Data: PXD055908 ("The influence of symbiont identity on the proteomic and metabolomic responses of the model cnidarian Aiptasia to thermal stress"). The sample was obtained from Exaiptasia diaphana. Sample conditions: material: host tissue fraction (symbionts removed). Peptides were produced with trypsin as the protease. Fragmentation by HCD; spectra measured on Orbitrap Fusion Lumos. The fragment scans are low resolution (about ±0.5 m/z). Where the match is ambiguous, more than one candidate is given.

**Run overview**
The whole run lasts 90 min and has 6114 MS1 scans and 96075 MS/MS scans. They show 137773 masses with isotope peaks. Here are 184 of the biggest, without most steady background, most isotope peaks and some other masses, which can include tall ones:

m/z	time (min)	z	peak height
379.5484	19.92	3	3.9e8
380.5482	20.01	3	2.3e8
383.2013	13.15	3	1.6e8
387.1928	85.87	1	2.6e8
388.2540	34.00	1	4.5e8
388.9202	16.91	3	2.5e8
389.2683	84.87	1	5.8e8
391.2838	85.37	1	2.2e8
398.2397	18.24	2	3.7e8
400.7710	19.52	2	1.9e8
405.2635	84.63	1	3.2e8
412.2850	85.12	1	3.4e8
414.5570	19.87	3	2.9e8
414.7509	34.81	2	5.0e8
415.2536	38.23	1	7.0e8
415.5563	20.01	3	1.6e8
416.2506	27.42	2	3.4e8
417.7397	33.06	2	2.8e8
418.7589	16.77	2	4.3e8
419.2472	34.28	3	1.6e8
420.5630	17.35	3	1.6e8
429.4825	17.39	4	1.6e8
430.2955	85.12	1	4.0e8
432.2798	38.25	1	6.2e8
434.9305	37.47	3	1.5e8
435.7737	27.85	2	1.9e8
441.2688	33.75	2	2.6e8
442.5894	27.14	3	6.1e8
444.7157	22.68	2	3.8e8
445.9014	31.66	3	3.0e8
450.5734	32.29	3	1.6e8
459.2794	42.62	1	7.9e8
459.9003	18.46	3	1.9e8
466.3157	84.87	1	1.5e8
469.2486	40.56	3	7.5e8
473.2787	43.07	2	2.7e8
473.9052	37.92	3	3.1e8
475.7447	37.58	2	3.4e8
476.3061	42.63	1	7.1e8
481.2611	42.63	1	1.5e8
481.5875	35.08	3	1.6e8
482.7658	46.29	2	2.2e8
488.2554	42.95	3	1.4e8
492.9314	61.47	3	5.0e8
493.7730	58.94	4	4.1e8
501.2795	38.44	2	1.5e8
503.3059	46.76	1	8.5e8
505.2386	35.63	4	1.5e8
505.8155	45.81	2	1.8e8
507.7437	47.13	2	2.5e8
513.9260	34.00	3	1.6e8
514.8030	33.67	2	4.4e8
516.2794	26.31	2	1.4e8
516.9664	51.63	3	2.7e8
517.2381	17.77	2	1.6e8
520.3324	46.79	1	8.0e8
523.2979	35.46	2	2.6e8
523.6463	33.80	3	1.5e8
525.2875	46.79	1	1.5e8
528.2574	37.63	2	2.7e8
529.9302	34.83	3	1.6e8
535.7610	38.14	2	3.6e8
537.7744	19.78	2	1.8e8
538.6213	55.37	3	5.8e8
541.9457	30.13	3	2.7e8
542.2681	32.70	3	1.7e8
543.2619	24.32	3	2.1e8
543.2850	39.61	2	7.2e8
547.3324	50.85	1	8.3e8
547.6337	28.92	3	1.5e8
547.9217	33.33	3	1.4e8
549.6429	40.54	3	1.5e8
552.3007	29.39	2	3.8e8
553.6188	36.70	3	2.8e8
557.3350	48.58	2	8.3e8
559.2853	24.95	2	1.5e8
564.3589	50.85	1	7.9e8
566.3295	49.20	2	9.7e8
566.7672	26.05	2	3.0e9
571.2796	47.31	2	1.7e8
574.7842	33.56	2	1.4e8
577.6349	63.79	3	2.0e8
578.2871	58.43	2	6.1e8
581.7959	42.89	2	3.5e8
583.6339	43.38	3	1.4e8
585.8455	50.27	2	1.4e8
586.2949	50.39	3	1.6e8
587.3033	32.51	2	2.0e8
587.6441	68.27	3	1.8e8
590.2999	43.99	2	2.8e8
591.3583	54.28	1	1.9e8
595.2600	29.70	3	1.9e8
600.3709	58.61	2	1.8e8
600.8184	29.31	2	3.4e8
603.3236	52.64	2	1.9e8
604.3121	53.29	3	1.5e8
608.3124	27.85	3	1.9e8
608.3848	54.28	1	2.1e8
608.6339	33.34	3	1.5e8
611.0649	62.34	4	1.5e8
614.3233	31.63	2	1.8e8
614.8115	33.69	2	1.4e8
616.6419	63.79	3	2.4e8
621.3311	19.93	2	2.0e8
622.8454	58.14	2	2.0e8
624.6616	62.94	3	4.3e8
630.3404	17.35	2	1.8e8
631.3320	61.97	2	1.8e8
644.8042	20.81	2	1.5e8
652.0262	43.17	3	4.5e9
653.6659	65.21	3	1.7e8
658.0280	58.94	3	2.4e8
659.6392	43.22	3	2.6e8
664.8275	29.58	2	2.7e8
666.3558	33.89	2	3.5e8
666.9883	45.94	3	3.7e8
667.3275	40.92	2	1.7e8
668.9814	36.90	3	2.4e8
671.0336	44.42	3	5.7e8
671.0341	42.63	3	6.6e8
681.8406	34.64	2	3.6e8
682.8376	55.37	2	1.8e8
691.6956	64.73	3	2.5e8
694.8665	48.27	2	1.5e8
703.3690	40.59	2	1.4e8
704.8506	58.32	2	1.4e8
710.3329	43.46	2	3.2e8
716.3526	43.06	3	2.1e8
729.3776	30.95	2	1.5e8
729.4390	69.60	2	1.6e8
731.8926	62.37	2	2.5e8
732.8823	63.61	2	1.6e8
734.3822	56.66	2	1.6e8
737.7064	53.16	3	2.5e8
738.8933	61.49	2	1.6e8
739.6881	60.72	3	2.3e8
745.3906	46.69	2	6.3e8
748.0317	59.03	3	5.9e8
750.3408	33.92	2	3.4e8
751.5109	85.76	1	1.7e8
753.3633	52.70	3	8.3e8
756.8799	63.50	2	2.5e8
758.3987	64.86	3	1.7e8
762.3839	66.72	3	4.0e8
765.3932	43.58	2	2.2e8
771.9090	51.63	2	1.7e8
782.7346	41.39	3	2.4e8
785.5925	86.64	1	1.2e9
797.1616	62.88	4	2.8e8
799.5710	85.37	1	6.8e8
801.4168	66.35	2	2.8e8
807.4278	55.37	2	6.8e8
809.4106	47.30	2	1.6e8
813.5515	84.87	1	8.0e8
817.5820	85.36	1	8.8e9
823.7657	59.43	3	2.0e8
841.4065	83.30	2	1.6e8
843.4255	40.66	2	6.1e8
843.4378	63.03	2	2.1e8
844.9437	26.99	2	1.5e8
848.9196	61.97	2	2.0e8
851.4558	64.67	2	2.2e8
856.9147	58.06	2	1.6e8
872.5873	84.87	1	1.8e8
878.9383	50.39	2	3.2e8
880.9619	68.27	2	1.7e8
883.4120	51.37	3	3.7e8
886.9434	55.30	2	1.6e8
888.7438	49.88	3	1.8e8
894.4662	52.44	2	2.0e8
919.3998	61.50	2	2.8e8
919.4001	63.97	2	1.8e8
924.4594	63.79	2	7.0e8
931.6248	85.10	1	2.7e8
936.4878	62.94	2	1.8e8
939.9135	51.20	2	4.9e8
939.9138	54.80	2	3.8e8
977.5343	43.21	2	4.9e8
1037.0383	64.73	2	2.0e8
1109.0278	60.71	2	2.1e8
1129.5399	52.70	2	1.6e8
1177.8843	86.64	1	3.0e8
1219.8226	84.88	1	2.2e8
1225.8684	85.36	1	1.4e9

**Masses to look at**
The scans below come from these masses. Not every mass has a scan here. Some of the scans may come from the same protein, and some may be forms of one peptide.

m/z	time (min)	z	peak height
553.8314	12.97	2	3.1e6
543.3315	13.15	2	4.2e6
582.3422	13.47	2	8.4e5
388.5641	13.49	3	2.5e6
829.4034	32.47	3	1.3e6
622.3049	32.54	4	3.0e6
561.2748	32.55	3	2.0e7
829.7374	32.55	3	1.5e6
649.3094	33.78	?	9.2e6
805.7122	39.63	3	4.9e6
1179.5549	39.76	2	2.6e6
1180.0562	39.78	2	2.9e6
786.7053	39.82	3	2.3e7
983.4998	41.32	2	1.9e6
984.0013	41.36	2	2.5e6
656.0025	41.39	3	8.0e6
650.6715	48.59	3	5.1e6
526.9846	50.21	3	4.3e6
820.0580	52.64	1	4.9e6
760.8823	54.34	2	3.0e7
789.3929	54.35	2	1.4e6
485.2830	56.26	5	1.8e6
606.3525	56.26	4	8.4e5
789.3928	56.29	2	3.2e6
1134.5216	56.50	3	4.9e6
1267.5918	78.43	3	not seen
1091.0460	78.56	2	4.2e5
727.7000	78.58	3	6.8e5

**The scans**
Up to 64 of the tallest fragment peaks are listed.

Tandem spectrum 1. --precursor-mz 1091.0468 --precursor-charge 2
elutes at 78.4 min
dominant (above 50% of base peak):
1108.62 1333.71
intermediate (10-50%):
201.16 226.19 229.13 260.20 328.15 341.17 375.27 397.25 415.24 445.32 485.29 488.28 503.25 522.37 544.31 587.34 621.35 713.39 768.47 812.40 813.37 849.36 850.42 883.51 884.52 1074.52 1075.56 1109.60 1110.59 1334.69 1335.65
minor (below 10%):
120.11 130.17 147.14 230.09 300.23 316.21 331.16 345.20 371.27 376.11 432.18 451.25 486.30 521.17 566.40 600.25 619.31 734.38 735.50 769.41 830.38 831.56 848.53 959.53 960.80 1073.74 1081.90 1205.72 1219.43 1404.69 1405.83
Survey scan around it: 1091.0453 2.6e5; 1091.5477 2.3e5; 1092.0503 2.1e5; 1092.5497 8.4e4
Labelled peaks: 120.11 = immonium F; 130.17 = y1-NH3; 147.14 = y1; 201.16 = a2; 229.13 = b2; 260.20 = y2; 300.23 = a3; 328.15 = b3; 375.27 = y3; 397.25 = b4-H2O; 415.24 = b4; 522.37 = y4; 544.31 = b5-H2O; 619.31 = b6; 621.35 = y5; 768.47 = y6; 769.41 = y6 iso1; 830.38 = b9-H2O; 848.53 = b9; 883.51 = y7; 1108.62 = y9; 1109.60 = y9 iso1; 1333.71 = y11; 1334.69 = y11 iso1; 1404.69 = y12; 1405.83 = y12 iso1
Sequence: DLVSFGGTAPQPQDFVFDLK, secure, 99%
From: Calponin-homology (CH) domain-containing protein (A0A913WYH0)

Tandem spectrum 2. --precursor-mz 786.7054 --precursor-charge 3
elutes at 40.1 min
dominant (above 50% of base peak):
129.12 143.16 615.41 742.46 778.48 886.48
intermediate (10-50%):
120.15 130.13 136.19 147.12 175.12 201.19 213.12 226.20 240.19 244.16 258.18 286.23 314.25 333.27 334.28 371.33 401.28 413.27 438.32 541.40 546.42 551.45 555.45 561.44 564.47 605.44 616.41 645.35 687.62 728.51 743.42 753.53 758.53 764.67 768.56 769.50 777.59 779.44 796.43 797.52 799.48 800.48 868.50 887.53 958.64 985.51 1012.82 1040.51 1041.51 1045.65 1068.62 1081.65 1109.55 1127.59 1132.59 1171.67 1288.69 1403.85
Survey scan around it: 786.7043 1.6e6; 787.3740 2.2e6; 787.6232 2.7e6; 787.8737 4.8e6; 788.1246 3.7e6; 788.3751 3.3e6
Labelled peaks: 120.15 = immonium F; 129.12 = y1-H2O; 147.12 = y1; 551.45 = b5; 564.47 = b11^2+; 645.35 = y7; 687.62 = b13^2+; 742.46 = y8; 743.42 = y8 iso1; 778.48 = b8-H2O; 779.44 = b8-H2O iso1; 796.43 = b8; 797.52 = b8 iso1; 799.48 = y9; 800.48 = y9 iso1; 868.50 = y10-H2O; 886.48 = y10; 887.53 = y10 iso1; 985.51 = y11; 1040.51 = b10; 1041.51 = b10 iso1; 1109.55 = b11-H2O; 1127.59 = b11; 1132.59 = y12
Sequence: EGQHVTGSPFSVM(+15.99)VSGPGPADASK, secure, 99%
From: Calponin-homology (CH) domain-containing protein (A0A913WYH0)

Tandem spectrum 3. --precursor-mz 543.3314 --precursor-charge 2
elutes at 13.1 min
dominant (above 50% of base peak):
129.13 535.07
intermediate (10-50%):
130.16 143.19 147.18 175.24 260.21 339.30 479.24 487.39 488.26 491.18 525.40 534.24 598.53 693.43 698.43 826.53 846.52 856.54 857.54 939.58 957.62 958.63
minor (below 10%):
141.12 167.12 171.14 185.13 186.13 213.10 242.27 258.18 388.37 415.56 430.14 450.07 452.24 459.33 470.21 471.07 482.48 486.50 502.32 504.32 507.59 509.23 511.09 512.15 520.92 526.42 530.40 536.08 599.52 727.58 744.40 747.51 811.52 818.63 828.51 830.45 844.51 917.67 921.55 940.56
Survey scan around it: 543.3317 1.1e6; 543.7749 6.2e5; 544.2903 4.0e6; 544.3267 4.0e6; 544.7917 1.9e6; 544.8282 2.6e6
Labelled peaks: 129.13 = y1-H2O; 147.18 = y1; 213.10 = b2-NH3; 242.27 = y2-H2O; 260.21 = y2; 388.37 = y3; 479.24 = y8^2+; 534.24 = precursor-H2O^2+; 598.53 = y5; 599.52 = y5 iso1; 698.43 = b6; 727.58 = y6; 826.53 = b7; 856.54 = y7; 857.54 = y7 iso1; 921.55 = b8-H2O; 939.58 = b8; 957.62 = y8; 958.63 = y8 iso1
Sequence: KTEEPLKLK, secure, 99%
From: Calponin-homology (CH) domain-containing protein (A0A913WYH0)

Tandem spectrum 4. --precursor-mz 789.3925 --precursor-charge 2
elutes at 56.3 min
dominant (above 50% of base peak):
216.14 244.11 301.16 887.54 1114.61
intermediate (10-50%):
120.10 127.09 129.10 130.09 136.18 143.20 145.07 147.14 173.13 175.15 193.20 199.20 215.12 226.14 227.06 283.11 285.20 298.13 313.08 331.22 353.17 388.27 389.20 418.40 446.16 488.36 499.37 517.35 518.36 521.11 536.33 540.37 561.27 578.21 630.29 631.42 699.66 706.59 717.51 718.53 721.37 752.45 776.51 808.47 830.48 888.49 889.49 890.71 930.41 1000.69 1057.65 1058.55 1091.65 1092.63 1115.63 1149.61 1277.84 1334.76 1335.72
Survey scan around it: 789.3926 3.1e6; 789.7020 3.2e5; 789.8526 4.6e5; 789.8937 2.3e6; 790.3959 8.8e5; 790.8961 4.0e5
Labelled peaks: 129.10 = y1-H2O; 136.18 = immonium Y; 145.07 = a1; 147.14 = y1; 173.13 = b1; 216.14 = a2; 226.14 = b2-H2O; 244.11 = b2; 283.11 = b3-H2O; 301.16 = b3; 331.22 = y3; 388.27 = y4; 389.20 = y4 iso1; 446.16 = b4-H2O; 517.35 = y5; 518.36 = y5 iso1; 521.11 = b5; 578.21 = b6; 717.51 = y7; 718.53 = y7 iso1; 830.48 = y8; 887.54 = y9; 888.49 = y9 iso1; 930.41 = b10-H2O; 1000.69 = y10; 1057.65 = y11; 1058.55 = y11 iso1; 1114.61 = y12; 1115.63 = y12 iso1; 1277.84 = y13; 1334.76 = y14; 1335.72 = y14 iso1
Sequence: (+57.02)-DAGYGGLGLSIEGPSK, uncertain, 45%; D(+57.02)AGYGGLGLSIEGPSK, outside chance, 35%
The fragments leave the site open.
From: Calponin-homology (CH) domain-containing protein (A0A913WYH0)

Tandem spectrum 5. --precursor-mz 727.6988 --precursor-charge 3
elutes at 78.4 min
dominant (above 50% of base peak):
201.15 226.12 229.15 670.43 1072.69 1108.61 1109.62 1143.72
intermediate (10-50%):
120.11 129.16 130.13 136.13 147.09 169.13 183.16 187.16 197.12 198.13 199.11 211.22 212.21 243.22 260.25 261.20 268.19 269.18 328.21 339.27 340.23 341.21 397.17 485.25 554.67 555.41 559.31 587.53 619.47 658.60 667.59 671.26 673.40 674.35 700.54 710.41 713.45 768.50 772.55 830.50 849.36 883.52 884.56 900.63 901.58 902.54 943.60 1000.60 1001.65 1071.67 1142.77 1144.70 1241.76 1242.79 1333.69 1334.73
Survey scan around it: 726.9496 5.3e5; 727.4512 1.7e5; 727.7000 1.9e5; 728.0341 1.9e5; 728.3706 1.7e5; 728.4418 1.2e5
Same neutral mass as scan 1, in a different charge state and at about the same time. Shared peaks include that scan's b2, b3, y1, y2, y6, y7, y9 and y11.
Labelled peaks: 120.11 = immonium F; 129.16 = y1-H2O; 147.09 = y1; 201.15 = a2; 229.15 = b2; 243.22 = y2-NH3; 260.25 = y2; 328.21 = b3; 397.17 = b4-H2O; 667.59 = y11^2+; 768.50 = y6; 830.50 = b16^2+ or b9-H2O; 883.52 = y7; 884.56 = y7 iso1; 1108.61 = y9; 1109.62 = y9 iso1; 1333.69 = y11; 1334.73 = y11 iso1
Sequence: DLVSFGGTAPQPQDFVFDLK, secure, 99%
From: Calponin-homology (CH) domain-containing protein (A0A913WYH0)

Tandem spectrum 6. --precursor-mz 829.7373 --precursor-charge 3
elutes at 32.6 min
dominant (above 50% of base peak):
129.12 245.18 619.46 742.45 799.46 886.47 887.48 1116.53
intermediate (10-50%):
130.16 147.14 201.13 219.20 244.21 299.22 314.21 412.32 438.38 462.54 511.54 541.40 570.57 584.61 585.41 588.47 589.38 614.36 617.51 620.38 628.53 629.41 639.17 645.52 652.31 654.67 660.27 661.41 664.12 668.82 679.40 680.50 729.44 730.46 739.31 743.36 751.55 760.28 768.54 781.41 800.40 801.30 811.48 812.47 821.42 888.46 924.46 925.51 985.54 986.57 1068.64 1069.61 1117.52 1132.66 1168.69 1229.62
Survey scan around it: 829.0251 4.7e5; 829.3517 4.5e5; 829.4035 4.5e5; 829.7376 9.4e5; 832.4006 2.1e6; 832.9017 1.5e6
Labelled peaks: 129.12 = y1-H2O; 147.14 = y1; 511.54 = b10^2+; 588.47 = y6; 628.53 = b12^2+; 645.52 = y7; 660.27 = y14^2+ or b20-H2O^3+; 679.40 = b6; 742.45 = y8; 743.36 = y8 iso1; 751.55 = b14^2+; 799.46 = y9; 800.40 = y9 iso1; 886.47 = y10; 887.48 = y10 iso1; 924.46 = b9; 925.51 = b9 iso1; 985.54 = y11; 1132.66 = y12; 1168.69 = b11
Sequence: KEGQHVTGSPFSVM(+15.99)VSGPGPADASK picked at isotope +1, secure, 99%
From: Calponin-homology (CH) domain-containing protein (A0A913WYH0)

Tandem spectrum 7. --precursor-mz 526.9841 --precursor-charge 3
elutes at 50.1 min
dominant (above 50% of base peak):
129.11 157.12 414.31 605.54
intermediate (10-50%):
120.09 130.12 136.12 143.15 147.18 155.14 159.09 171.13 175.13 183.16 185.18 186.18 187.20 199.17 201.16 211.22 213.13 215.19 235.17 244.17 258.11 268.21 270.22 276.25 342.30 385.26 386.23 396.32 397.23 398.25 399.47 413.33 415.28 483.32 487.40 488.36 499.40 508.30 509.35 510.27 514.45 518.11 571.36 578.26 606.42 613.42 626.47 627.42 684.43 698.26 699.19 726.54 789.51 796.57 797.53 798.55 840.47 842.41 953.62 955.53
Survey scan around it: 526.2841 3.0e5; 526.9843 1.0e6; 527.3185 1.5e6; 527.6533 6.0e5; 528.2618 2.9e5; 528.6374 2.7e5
Labelled peaks: 129.11 = y1-H2O; 147.18 = y1; 157.12 = a2; 185.18 = b2; 342.30 = a4; 396.32 = y4-H2O; 414.31 = y4; 415.28 = y4 iso1; 509.35 = y5-H2O; 605.54 = y12^2+; 626.47 = y6; 684.43 = b7; 698.26 = y14^2+; 796.57 = y8; 840.47 = b9; 953.62 = b10
Sequence: AIGKPC(+57.02)GVGLVIPGLK, secure, 99%
From: Calponin-homology (CH) domain-containing protein (A0A913WYH0)

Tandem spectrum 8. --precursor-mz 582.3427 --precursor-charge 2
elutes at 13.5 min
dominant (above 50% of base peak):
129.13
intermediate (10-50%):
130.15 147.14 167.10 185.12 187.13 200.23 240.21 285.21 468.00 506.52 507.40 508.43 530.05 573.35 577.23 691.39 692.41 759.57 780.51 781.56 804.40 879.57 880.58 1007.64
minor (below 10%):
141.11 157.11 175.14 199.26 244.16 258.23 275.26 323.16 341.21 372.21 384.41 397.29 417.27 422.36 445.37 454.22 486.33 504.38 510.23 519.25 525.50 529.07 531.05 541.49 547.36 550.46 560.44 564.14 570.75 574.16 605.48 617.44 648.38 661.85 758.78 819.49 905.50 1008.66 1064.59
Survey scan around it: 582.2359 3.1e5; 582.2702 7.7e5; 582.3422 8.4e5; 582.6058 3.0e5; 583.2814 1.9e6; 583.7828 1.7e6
Labelled peaks: 129.13 = a1; 147.14 = y1; 157.11 = b1; 258.23 = y2-NH3; 275.26 = y2; 285.21 = b2; 384.41 = b3; 445.37 = y4; 504.38 = y9^2+; 547.36 = b4; 560.44 = y5; 573.35 = precursor-H2O^2+; 617.44 = y6; 691.39 = a6; 780.51 = y7; 781.56 = y7 iso1; 879.57 = y8; 880.58 = y8 iso1; 1007.64 = y9; 1008.66 = y9 iso1
Sequence: (+57.02)-VKVYGDGLKK, probable, 90%
From: Calponin-homology (CH) domain-containing protein (A0A913WYH0)

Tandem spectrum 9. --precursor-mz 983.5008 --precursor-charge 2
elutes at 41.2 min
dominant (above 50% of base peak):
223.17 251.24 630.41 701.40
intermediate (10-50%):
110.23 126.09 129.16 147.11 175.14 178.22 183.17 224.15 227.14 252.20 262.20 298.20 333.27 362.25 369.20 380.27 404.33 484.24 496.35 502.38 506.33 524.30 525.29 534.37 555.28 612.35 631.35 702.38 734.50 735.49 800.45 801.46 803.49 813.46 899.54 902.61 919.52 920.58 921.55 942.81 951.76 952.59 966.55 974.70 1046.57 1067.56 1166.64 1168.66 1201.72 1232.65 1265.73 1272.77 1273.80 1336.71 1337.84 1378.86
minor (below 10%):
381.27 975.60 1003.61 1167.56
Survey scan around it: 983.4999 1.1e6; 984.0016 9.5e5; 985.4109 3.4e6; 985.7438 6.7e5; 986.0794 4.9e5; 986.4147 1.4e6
Labelled peaks: 129.16 = y1-H2O; 147.11 = y1; 223.17 = a2; 251.24 = b2; 262.20 = y2; 333.27 = y3; 362.25 = b3-H2O; 380.27 = b3; 404.33 = y4; 496.35 = a5; 506.33 = b5-H2O; 524.30 = b5; 525.29 = b5 iso1; 534.37 = b10^2+; 612.35 = y6-H2O; 630.41 = y6; 631.35 = y6 iso1; 701.40 = y7; 702.38 = y7 iso1; 734.50 = b7; 735.49 = b7 iso1; 800.45 = y8; 803.49 = b8-H2O; 899.54 = y9; 902.61 = b9-H2O; 920.58 = b9; 921.55 = b9 iso1; 974.70 = precursor-H2O^2+; 1046.57 = y10; 1067.56 = b10; 1166.64 = b11; 1167.56 = b11 iso1; 1232.65 = y12; 1265.73 = b12; 1336.71 = b13; 1337.84 = b13 iso1
Sequence: HIEGSPISVM(+15.99)VVAPEAADK, secure, 99%
From: Calponin-homology (CH) domain-containing protein (A0A913WYH0)

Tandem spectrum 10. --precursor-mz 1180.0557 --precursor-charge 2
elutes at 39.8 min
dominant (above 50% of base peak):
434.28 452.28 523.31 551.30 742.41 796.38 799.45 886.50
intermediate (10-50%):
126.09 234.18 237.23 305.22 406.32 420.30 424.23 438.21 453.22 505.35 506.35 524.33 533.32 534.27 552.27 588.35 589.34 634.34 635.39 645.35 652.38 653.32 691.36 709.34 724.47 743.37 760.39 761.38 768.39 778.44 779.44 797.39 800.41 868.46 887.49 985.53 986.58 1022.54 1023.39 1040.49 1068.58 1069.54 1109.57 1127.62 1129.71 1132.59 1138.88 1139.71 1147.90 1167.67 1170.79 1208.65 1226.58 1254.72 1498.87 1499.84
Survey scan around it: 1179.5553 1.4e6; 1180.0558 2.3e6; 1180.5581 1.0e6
Labelled peaks: 234.18 = y2; 305.22 = y3; 420.30 = y4; 424.23 = a4; 434.28 = b4-H2O; 452.28 = b4; 453.22 = b4 iso1; 523.31 = a5; 533.32 = b5-H2O; 551.30 = b5; 552.27 = b5 iso1; 588.35 = y6; 589.34 = y6 iso1; 634.34 = b6-H2O; 645.35 = y7; 652.38 = b6; 691.36 = b7-H2O; 709.34 = b7; 724.47 = y8-H2O or y15-H2O^2+; 742.41 = y8; 743.37 = y8 iso1; 768.39 = a8; 778.44 = b8-H2O; 796.38 = b8; 797.39 = b8 iso1; 799.45 = y9; 800.41 = y9 iso1; 868.46 = y10-H2O; 886.50 = y10; 887.49 = y10 iso1; 985.53 = y11; 986.58 = y11 iso1; 1022.54 = b10-H2O; 1040.49 = b10; 1109.57 = b11-H2O; 1127.62 = b11; 1132.59 = y12; 1170.79 = precursor-H2O^2+; 1208.65 = b12-H2O; 1226.58 = b12
Sequence: EGQHVTGSPFSVM(+15.99)VSGPGPADASK picked at isotope +1, secure, 99%
From: Calponin-homology (CH) domain-containing protein (A0A913WYH0)

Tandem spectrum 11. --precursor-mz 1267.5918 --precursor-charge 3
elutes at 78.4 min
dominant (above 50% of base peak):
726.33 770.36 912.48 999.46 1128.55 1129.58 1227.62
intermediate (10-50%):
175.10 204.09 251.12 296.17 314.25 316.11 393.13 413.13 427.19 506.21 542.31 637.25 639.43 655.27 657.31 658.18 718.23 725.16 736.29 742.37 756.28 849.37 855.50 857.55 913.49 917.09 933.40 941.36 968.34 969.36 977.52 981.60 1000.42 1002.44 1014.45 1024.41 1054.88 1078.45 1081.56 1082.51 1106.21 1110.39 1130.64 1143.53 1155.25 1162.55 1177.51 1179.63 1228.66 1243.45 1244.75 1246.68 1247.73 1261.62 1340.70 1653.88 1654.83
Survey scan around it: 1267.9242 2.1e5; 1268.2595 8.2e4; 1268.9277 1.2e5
Labelled peaks: 175.10 = y1; 251.12 = a2; 393.13 = b3; 506.21 = b4; 639.43 = y5; 718.23 = b6-H2O; 726.33 = y6; 736.29 = b6; 849.37 = b7; 855.50 = y7; 912.48 = y8; 913.49 = y8 iso1; 977.52 = b8; 999.46 = y9; 1000.42 = y9 iso1; 1078.45 = b9; 1106.21 = y20^2+; 1128.55 = y10; 1129.58 = y10 iso1; 1162.55 = b10-NH3; 1179.63 = b10; 1227.62 = y11; 1228.66 = y11 iso1; 1340.70 = y12; 1653.88 = y15; 1654.83 = y15 iso1
Sequence: DYNIDDLQTTVVDPEGEELPSEIVESGESSYTIR picked at isotope +1, secure, 99%
From: Calponin-homology (CH) domain-containing protein (A0A913WYH0)

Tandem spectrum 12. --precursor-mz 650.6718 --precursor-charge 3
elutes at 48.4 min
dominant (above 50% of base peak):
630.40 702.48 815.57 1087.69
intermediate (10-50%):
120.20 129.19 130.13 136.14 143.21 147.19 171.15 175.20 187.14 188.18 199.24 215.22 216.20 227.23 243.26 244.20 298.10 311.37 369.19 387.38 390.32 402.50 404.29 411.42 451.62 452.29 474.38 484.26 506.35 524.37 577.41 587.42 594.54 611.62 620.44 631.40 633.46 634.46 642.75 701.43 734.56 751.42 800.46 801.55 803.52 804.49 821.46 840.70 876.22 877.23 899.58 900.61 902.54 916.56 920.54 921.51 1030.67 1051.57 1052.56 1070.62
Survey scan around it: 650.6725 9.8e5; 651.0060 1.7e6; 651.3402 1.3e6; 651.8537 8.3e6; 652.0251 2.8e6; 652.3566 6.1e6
Against scan 9, this peptide measures about 15.99 Da lighter. The peaks in common include that scan's b7, b9, y1, y4, y6, y7, y8 and y9. Moved by the same mass: scan 9's b10 to 1051.57, y10 to 1030.67.
Labelled peaks: 129.19 = y1-H2O; 147.19 = y1; 311.37 = b6^2+; 404.29 = y4; 411.42 = b8^2+; 506.35 = b5-H2O; 524.37 = b5; 630.40 = y6; 631.40 = y6 iso1; 701.43 = y7; 734.56 = b7; 800.46 = y8; 801.55 = y8 iso1; 803.52 = b8-H2O; 804.49 = b8-H2O iso1; 821.46 = b8; 899.58 = y9; 900.61 = y9 iso1; 902.54 = b18^2+ or b9-H2O; 920.54 = b9; 921.51 = b9 iso1; 1030.67 = y10; 1051.57 = b10; 1052.56 = b10 iso1
Sequence: HIEGSPISVMVVAPEAADK, secure, 99%
From: Calponin-homology (CH) domain-containing protein (A0A913WYH0)

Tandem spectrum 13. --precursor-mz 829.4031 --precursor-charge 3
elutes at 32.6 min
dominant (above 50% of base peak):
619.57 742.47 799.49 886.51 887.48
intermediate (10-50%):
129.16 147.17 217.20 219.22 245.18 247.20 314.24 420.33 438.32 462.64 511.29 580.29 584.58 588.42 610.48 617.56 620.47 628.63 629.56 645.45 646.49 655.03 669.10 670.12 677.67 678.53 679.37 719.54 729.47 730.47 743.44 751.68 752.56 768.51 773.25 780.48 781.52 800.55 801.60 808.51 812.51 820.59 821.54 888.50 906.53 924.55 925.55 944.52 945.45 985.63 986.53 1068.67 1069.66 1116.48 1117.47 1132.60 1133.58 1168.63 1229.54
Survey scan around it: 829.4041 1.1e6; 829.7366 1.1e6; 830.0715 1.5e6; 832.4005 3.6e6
Compared with scan 2, the neutral mass is about 128.09 Da heavier. Shared peaks include that scan's y1, y7, y8, y9, y10, y11 and y12. Moved by the same mass, divided by the ion's charge: scan 2's b5 to 679.37 (b6 here), b8 to 924.55 (b9 here), b10 to 1168.63 (b11 here), b11^2+ to 628.63 (b12^2+ here), b13^2+ to 751.68 (b14^2+ here).
Labelled peaks: 129.16 = y1-H2O; 147.17 = y1; 217.20 = y2-NH3; 420.33 = y4; 511.29 = b10^2+; 580.29 = b5; 588.42 = y6; 619.57 = b12-H2O^2+; 628.63 = b12^2+; 645.45 = y7; 669.10 = b13-H2O^2+; 679.37 = b6; 742.47 = y8; 743.44 = y8 iso1; 751.68 = b14^2+; 780.48 = b7; 799.49 = y9; 800.55 = y9 iso1; 886.51 = y10; 887.48 = y10 iso1; 906.53 = b9-H2O; 924.55 = b9; 925.55 = b9 iso1; 985.63 = y11; 986.53 = y11 iso1; 1132.60 = y12; 1133.58 = y12 iso1; 1168.63 = b11
Sequence: KEGQHVTGSPFSVM(+15.99)VSGPGPADASK, secure, 99%
From: Calponin-homology (CH) domain-containing protein (A0A913WYH0)

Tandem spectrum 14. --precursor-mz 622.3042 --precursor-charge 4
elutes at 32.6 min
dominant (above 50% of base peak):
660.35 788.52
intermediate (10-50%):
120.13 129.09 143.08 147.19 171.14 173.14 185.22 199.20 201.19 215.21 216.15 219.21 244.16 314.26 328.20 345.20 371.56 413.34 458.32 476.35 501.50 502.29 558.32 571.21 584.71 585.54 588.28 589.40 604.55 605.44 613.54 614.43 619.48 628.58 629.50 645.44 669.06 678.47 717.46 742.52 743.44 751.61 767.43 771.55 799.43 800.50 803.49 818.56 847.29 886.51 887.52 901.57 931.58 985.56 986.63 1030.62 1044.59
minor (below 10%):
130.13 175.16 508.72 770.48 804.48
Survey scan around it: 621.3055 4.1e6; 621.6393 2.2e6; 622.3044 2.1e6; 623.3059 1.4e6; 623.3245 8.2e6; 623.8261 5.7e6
The same neutral mass as scan 13, in a different charge state and at about the same time. Shared peaks include scan 13's b14^2+, y1, y6, y7, y8, y9, y10 and y11.
Labelled peaks: 120.13 = immonium F; 147.19 = y1; 216.15 = y2-H2O; 588.28 = y6; 619.48 = b12-H2O^2+; 628.58 = b12^2+; 645.44 = y7; 669.06 = b13-H2O^2+; 742.52 = y8; 743.44 = y8 iso1; 751.61 = b14^2+; 799.43 = y9; 886.51 = y10; 887.52 = y10 iso1; 985.56 = y11; 986.63 = y11 iso1
Sequence: KEGQHVTGSPFSVM(+15.99)VSGPGPADASK, probable, 90%
From: Calponin-homology (CH) domain-containing protein (A0A913WYH0)

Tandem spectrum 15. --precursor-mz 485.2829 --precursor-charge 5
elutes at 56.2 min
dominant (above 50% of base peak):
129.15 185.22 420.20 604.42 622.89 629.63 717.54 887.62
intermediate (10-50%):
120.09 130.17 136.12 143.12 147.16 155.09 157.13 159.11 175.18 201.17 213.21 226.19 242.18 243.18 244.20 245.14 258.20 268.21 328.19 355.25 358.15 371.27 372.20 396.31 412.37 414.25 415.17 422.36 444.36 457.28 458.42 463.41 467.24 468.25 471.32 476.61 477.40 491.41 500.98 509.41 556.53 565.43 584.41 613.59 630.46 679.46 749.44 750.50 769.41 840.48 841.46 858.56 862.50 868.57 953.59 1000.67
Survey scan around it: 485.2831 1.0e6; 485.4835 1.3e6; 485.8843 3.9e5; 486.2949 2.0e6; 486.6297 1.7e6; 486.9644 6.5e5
Relative to scan 7, the neutral mass is about 843.45 Da heavier. The peaks in common include that scan's b2, b9, b10 and y1.
Labelled peaks: 120.09 = immonium F; 129.15 = y1-H2O; 147.16 = y1; 157.13 = a2; 185.22 = b2; 242.18 = b3; 258.20 = y2-NH3; 420.20 = y11^3+; 422.36 = y3; 467.24 = b5; 622.89 = b13-H2O^2+; 629.63 = y11^2+; 749.44 = y6; 750.50 = y6 iso1; 840.48 = b9; 841.46 = b9 iso1; 862.50 = y7; 953.59 = b10
Sequence: AIGKPC(+57.02)GVGLVIPGLKLPDDFKK, secure, 99%
From: Calponin-homology (CH) domain-containing protein (A0A913WYH0)

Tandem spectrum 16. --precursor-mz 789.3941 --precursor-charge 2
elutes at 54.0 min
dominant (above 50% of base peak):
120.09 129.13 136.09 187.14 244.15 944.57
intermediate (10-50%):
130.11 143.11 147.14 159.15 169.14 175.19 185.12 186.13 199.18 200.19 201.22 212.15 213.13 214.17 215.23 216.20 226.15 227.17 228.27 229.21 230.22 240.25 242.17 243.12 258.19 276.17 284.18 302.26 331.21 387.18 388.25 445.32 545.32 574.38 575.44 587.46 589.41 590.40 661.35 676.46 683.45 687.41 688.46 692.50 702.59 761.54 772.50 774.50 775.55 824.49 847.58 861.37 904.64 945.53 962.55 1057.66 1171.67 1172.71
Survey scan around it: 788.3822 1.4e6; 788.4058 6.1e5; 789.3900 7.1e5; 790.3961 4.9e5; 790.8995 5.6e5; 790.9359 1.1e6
Labelled peaks: 129.13 = y1-H2O; 136.09 = immonium Y; 147.14 = y1; 159.15 = a2; 169.14 = b2-H2O; 187.14 = b2; 216.20 = a3 or y2-H2O; 226.15 = b3-H2O; 244.15 = b3; 331.21 = y3; 388.25 = y4; 574.38 = y5; 687.41 = y6; 774.50 = y7; 944.57 = y9; 945.53 = y9 iso1; 1057.66 = y10; 1171.67 = y12; 1172.71 = y12 iso1
Sequence: DAGYGGLGLSIE(+57.02)GPSK, favoured, 75%
From: Calponin-homology (CH) domain-containing protein (A0A913WYH0), if the peptide is right

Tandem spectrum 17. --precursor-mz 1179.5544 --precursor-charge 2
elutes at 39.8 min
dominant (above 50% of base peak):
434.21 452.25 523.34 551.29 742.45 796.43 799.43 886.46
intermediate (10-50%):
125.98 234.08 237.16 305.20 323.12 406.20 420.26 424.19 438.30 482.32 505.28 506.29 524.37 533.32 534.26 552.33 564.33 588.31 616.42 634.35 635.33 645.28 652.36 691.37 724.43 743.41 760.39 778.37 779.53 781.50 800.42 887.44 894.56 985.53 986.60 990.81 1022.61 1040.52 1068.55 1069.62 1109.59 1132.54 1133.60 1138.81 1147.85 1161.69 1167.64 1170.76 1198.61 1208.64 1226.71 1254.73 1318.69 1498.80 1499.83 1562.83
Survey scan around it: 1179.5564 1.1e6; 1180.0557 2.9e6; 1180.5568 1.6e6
Same neutral mass as scan 2, in a different charge state and at about the same time. The peaks in common include that scan's b8, b10, y7, y8, y9, y10, y11 and y12.
Labelled peaks: 234.08 = y2; 305.20 = y3; 420.26 = y4; 424.19 = a4; 434.21 = b4-H2O; 452.25 = b4; 523.34 = a5; 533.32 = b5-H2O; 551.29 = b5; 552.33 = b5 iso1; 588.31 = y6; 616.42 = y13^2+; 634.35 = b6-H2O; 645.28 = y7; 652.36 = b6; 691.37 = b7-H2O; 724.43 = y8-H2O or y15-H2O^2+; 742.45 = y8; 743.41 = y8 iso1; 778.37 = b8-H2O; 779.53 = b8-H2O iso1; 781.50 = y9-H2O; 796.43 = b8; 799.43 = y9; 800.42 = y9 iso1; 886.46 = y10; 887.44 = y10 iso1; 985.53 = y11; 986.60 = y11 iso1; 1022.61 = y21^2+; 1040.52 = b10; 1109.59 = b11-H2O; 1132.54 = y12; 1133.60 = y12 iso1; 1170.76 = precursor-H2O^2+; 1198.61 = a12; 1208.64 = b12-H2O; 1226.71 = b12; 1318.69 = y14; 1562.83 = y16
Sequence: EGQHVTGSPFSVM(+15.99)VSGPGPADASK, secure, 99%
From: Calponin-homology (CH) domain-containing protein (A0A913WYH0)

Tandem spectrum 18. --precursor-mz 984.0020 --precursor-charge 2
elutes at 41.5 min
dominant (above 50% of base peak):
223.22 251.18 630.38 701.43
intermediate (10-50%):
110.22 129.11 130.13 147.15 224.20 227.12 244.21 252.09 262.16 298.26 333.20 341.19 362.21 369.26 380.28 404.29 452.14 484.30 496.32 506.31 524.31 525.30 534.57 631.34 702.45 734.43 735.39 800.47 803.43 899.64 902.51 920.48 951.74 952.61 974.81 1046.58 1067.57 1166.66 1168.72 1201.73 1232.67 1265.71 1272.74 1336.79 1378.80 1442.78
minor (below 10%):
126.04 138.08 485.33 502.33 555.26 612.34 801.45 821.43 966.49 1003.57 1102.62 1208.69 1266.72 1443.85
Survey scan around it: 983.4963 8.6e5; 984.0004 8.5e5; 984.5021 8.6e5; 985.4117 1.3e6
Labelled peaks: 129.11 = y1-H2O; 147.15 = y1; 223.22 = a2; 244.21 = y2-H2O; 251.18 = b2; 262.16 = y2; 333.20 = y3; 362.21 = b3-H2O; 380.28 = b3; 404.29 = y4; 496.32 = a5; 506.31 = b5-H2O; 524.31 = b5; 525.30 = b5 iso1; 612.34 = y6-H2O; 630.38 = y6; 631.34 = y6 iso1; 701.43 = y7; 702.45 = y7 iso1; 734.43 = b7; 800.47 = y8; 801.45 = y8 iso1; 803.43 = b8-H2O; 821.43 = b8; 899.64 = y9; 902.51 = b9-H2O; 920.48 = b9; 974.81 = precursor-H2O^2+; 1046.58 = y10; 1067.57 = b10; 1166.66 = b11; 1232.67 = y12; 1265.71 = b12; 1266.72 = b12 iso1; 1336.79 = b13; 1442.78 = y14; 1443.85 = y14 iso1
Sequence: HIEGSPISVM(+15.99)VVAPEAADK picked at isotope +1, secure, 99%
From: Calponin-homology (CH) domain-containing protein (A0A913WYH0)

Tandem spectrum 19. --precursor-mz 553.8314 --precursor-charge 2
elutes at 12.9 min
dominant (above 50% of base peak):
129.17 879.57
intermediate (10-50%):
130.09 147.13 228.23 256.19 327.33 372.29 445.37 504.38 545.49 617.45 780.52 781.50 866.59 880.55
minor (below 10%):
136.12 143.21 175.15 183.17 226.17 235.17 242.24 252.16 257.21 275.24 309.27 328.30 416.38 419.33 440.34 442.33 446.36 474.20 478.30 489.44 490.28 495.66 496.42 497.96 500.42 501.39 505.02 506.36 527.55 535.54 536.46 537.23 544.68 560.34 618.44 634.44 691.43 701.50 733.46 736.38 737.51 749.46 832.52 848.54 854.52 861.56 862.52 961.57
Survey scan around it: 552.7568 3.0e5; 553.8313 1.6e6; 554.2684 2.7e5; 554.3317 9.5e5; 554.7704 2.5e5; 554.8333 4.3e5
Relative to scan 8, this peptide measures about 57.02 Da lighter. Recurring here: that scan's y1, y2, y4, y5, y6, y7, y8 and y9^2+. Moved by the same mass: that scan's b2 to 228.23, b3 to 327.33, b4 to 490.28.
Labelled peaks: 129.17 = y1-H2O; 136.12 = immonium Y; 147.13 = y1; 228.23 = b2; 275.24 = y2; 327.33 = b3; 440.34 = y8^2+; 445.37 = y4; 446.36 = y4 iso1; 490.28 = b4; 504.38 = y9^2+; 560.34 = y5; 617.45 = y6; 618.44 = y6 iso1; 634.44 = a6; 691.43 = a7; 701.50 = b7-H2O; 780.52 = y7; 781.50 = y7 iso1; 832.52 = b8; 861.56 = y8-H2O; 879.57 = y8; 880.55 = y8 iso1
Sequence: VKVYGDGLKK, secure, 99%
From: Calponin-homology (CH) domain-containing protein (A0A913WYH0)

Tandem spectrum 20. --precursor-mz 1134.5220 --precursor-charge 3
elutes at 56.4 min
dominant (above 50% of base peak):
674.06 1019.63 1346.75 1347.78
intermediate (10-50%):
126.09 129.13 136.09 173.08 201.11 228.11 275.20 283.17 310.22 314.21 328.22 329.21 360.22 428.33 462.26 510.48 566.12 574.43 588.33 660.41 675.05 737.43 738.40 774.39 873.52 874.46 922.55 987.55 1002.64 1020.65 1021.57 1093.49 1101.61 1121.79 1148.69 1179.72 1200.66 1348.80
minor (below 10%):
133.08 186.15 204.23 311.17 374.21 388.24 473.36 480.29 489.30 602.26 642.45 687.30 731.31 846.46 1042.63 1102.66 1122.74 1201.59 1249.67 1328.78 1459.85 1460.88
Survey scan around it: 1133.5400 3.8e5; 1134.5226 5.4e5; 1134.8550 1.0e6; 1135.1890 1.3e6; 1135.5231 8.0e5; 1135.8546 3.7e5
Labelled peaks: 129.13 = y1-H2O; 136.09 = immonium Y; 173.08 = a2; 201.11 = b2; 314.21 = b3; 360.22 = y3; 428.33 = b4; 473.36 = y4; 510.48 = y9^2+; 574.43 = y5; 588.33 = b5; 674.06 = y12^2+; 687.30 = b6; 737.43 = y6; 774.39 = a7; 922.55 = y8; 1019.63 = y9; 1020.65 = y9 iso1; 1042.63 = y18^2+; 1093.49 = y19^2+; 1121.79 = y20^2+; 1148.69 = y10; 1249.67 = y11; 1328.78 = y12-H2O; 1346.75 = y12; 1347.78 = y12 iso1; 1459.85 = y13; 1460.88 = y13 iso1
Sequence: AEINC(+57.02)VDNEDGTC(+57.02)SVDYLPTEPGKYTINVK, secure, 99%
From: Calponin-homology (CH) domain-containing protein (A0A913WYH0)

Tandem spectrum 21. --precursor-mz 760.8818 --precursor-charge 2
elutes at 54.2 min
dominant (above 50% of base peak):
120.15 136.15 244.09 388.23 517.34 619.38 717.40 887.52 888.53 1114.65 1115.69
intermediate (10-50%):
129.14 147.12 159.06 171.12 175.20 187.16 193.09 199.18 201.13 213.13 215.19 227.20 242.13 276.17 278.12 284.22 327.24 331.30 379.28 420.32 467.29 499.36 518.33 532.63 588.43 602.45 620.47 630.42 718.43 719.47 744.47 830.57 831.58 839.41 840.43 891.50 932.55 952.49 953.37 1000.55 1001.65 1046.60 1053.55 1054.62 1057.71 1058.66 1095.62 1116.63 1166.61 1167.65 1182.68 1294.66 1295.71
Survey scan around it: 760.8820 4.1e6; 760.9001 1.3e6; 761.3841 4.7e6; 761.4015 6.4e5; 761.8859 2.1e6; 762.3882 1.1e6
Labelled peaks: 129.14 = y1-H2O; 136.15 = immonium Y; 147.12 = y1; 159.06 = a2; 187.16 = b2; 244.09 = b3; 331.30 = y3; 379.28 = a4; 388.23 = y4; 499.36 = y5-H2O; 517.34 = y5; 518.33 = y5 iso1; 630.42 = y6; 717.40 = y7; 830.57 = y8; 887.52 = y9; 888.53 = y9 iso1; 891.50 = b10; 1000.55 = y10; 1057.71 = y11; 1058.66 = y11 iso1; 1114.65 = y12; 1115.69 = y12 iso1
Sequence: DAGYGGLGLSIEGPSK, secure, 99%
From: Calponin-homology (CH) domain-containing protein (A0A913WYH0)

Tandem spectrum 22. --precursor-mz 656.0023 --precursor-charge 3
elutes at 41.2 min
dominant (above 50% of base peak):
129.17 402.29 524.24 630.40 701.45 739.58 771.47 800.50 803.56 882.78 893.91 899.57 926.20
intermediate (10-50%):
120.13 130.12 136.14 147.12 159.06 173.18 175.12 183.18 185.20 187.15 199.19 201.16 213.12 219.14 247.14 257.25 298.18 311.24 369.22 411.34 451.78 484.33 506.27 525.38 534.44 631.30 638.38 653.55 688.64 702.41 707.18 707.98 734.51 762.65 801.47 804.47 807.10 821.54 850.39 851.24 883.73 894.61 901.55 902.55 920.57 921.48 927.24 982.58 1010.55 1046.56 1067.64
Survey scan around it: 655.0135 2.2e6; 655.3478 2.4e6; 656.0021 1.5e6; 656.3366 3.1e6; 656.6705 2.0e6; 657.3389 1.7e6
The same neutral mass as scan 9, in a different charge state and at about the same time. Shared peaks include that scan's b10, b10^2+, y1, y6, y7, y8, y9 and y10.
Labelled peaks: 129.17 = y1-H2O; 147.12 = y1; 219.14 = b4^2+; 311.24 = b6^2+; 411.34 = b8^2+; 506.27 = b5-H2O; 524.24 = b5 or y10^2+; 534.44 = b10^2+; 630.40 = y6; 631.30 = y6 iso1; 701.45 = y7; 702.41 = y7 iso1; 734.51 = b7; 800.50 = y8; 801.47 = y8 iso1; 821.54 = b8; 899.57 = y9; 901.55 = b18-H2O^2+; 920.57 = b9; 921.48 = b9 iso1; 1046.56 = y10; 1067.64 = b10
Sequence: HIEGSPISVM(+15.99)VVAPEAADK, secure, 99%
From: Calponin-homology (CH) domain-containing protein (A0A913WYH0)

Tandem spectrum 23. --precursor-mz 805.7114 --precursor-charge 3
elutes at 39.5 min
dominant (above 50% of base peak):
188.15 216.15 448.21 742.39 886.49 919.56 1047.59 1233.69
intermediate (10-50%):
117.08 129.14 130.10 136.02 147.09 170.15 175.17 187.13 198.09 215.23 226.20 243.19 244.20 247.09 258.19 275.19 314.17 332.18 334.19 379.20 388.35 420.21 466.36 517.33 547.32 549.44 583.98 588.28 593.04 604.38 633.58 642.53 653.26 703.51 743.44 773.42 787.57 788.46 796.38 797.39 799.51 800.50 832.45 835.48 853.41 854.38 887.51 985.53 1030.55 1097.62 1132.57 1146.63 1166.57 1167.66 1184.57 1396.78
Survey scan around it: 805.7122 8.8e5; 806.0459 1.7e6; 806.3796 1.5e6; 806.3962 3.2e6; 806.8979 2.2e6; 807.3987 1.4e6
Labelled peaks: 129.14 = y1-H2O; 147.09 = y1; 216.15 = a2; 226.20 = b2-H2O; 420.21 = y4; 549.44 = b10^2+; 588.28 = y6; 593.04 = b11^2+; 633.58 = b12-H2O^2+; 642.53 = b12^2+; 742.39 = y8; 743.44 = y8 iso1; 799.51 = y9; 800.50 = y9 iso1; 835.48 = b8-H2O; 853.41 = b8; 854.38 = b8 iso1; 886.49 = y10; 887.51 = y10 iso1; 985.53 = y11; 1097.62 = b10; 1132.57 = y12; 1166.57 = b11-H2O; 1167.66 = b11-H2O iso1; 1184.57 = b11
Sequence: E(+57.02)GQHVTGSPFSVM(+15.99)VSGPGPADASK, uncertain, 40%; EGQH(+57.02)VTGSPFSVM(+15.99)VSGPGPADASK, outside chance, 20%
The fragments leave the site open.
From: Calponin-homology (CH) domain-containing protein (A0A913WYH0), if the peptide is right

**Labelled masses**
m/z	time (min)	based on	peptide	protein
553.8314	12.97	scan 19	VKVYGDGLKK	Calponin-homology (CH) domain-containing protein (A0A913WYH0)
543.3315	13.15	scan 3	KTEEPLKLK	Calponin-homology (CH) domain-containing protein (A0A913WYH0)
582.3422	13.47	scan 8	(+57.02)-VKVYGDGLKK	Calponin-homology (CH) domain-containing protein (A0A913WYH0)
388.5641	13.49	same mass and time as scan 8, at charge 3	(+57.02)-VKVYGDGLKK	Calponin-homology (CH) domain-containing protein (A0A913WYH0)
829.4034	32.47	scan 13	KEGQHVTGSPFSVM(+15.99)VSGPGPADASK	Calponin-homology (CH) domain-containing protein (A0A913WYH0)
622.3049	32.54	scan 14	KEGQHVTGSPFSVM(+15.99)VSGPGPADASK	Calponin-homology (CH) domain-containing protein (A0A913WYH0)
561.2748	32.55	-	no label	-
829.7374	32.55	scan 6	KEGQHVTGSPFSVM(+15.99)VSGPGPADASK picked at isotope +1	Calponin-homology (CH) domain-containing protein (A0A913WYH0)
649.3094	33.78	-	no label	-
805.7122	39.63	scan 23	E(+57.02)GQHVTGSPFSVM(+15.99)VSGPGPADASK (only a guess)	Calponin-homology (CH) domain-containing protein (A0A913WYH0), if the peptide is right
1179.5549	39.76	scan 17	EGQHVTGSPFSVM(+15.99)VSGPGPADASK	Calponin-homology (CH) domain-containing protein (A0A913WYH0)
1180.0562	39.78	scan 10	EGQHVTGSPFSVM(+15.99)VSGPGPADASK picked at isotope +1	Calponin-homology (CH) domain-containing protein (A0A913WYH0)
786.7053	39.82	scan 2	EGQHVTGSPFSVM(+15.99)VSGPGPADASK	Calponin-homology (CH) domain-containing protein (A0A913WYH0)
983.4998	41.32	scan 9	HIEGSPISVM(+15.99)VVAPEAADK	Calponin-homology (CH) domain-containing protein (A0A913WYH0)
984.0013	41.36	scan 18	HIEGSPISVM(+15.99)VVAPEAADK picked at isotope +1	Calponin-homology (CH) domain-containing protein (A0A913WYH0)
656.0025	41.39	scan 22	HIEGSPISVM(+15.99)VVAPEAADK	Calponin-homology (CH) domain-containing protein (A0A913WYH0)
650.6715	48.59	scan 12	HIEGSPISVMVVAPEAADK	Calponin-homology (CH) domain-containing protein (A0A913WYH0)
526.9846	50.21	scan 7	AIGKPC(+57.02)GVGLVIPGLK	Calponin-homology (CH) domain-containing protein (A0A913WYH0)
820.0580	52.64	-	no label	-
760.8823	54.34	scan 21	DAGYGGLGLSIEGPSK	Calponin-homology (CH) domain-containing protein (A0A913WYH0)
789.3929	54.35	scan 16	DAGYGGLGLSIE(+57.02)GPSK (uncertain)	Calponin-homology (CH) domain-containing protein (A0A913WYH0), if the peptide is right
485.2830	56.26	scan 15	AIGKPC(+57.02)GVGLVIPGLKLPDDFKK	Calponin-homology (CH) domain-containing protein (A0A913WYH0)
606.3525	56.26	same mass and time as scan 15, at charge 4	AIGKPC(+57.02)GVGLVIPGLKLPDDFKK	Calponin-homology (CH) domain-containing protein (A0A913WYH0)
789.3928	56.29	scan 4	(+57.02)-DAGYGGLGLSIEGPSK (site uncertain)	Calponin-homology (CH) domain-containing protein (A0A913WYH0)
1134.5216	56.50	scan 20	AEINC(+57.02)VDNEDGTC(+57.02)SVDYLPTEPGKYTINVK	Calponin-homology (CH) domain-containing protein (A0A913WYH0)
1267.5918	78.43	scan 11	DYNIDDLQTTVVDPEGEELPSEIVESGESSYTIR picked at isotope +1	Calponin-homology (CH) domain-containing protein (A0A913WYH0)
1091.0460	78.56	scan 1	DLVSFGGTAPQPQDFVFDLK	Calponin-homology (CH) domain-containing protein (A0A913WYH0)
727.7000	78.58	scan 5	DLVSFGGTAPQPQDFVFDLK	Calponin-homology (CH) domain-containing protein (A0A913WYH0)

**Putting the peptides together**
- Scans 1, 2, 3, 4, 5, 6, 7, 8, 9, 10, 11, 12, 13, 14, 15, 17, 18, 19, 20, 21 and 22: 11 peptides of Calponin-homology (CH) domain-containing protein (A0A913WYH0). These scans cover residues 2501-2509, 2538-2579, 2623-2657, 2672-2717 and 2762-2815 of its 3233 residues. Scans 16 and 23 may belong here too.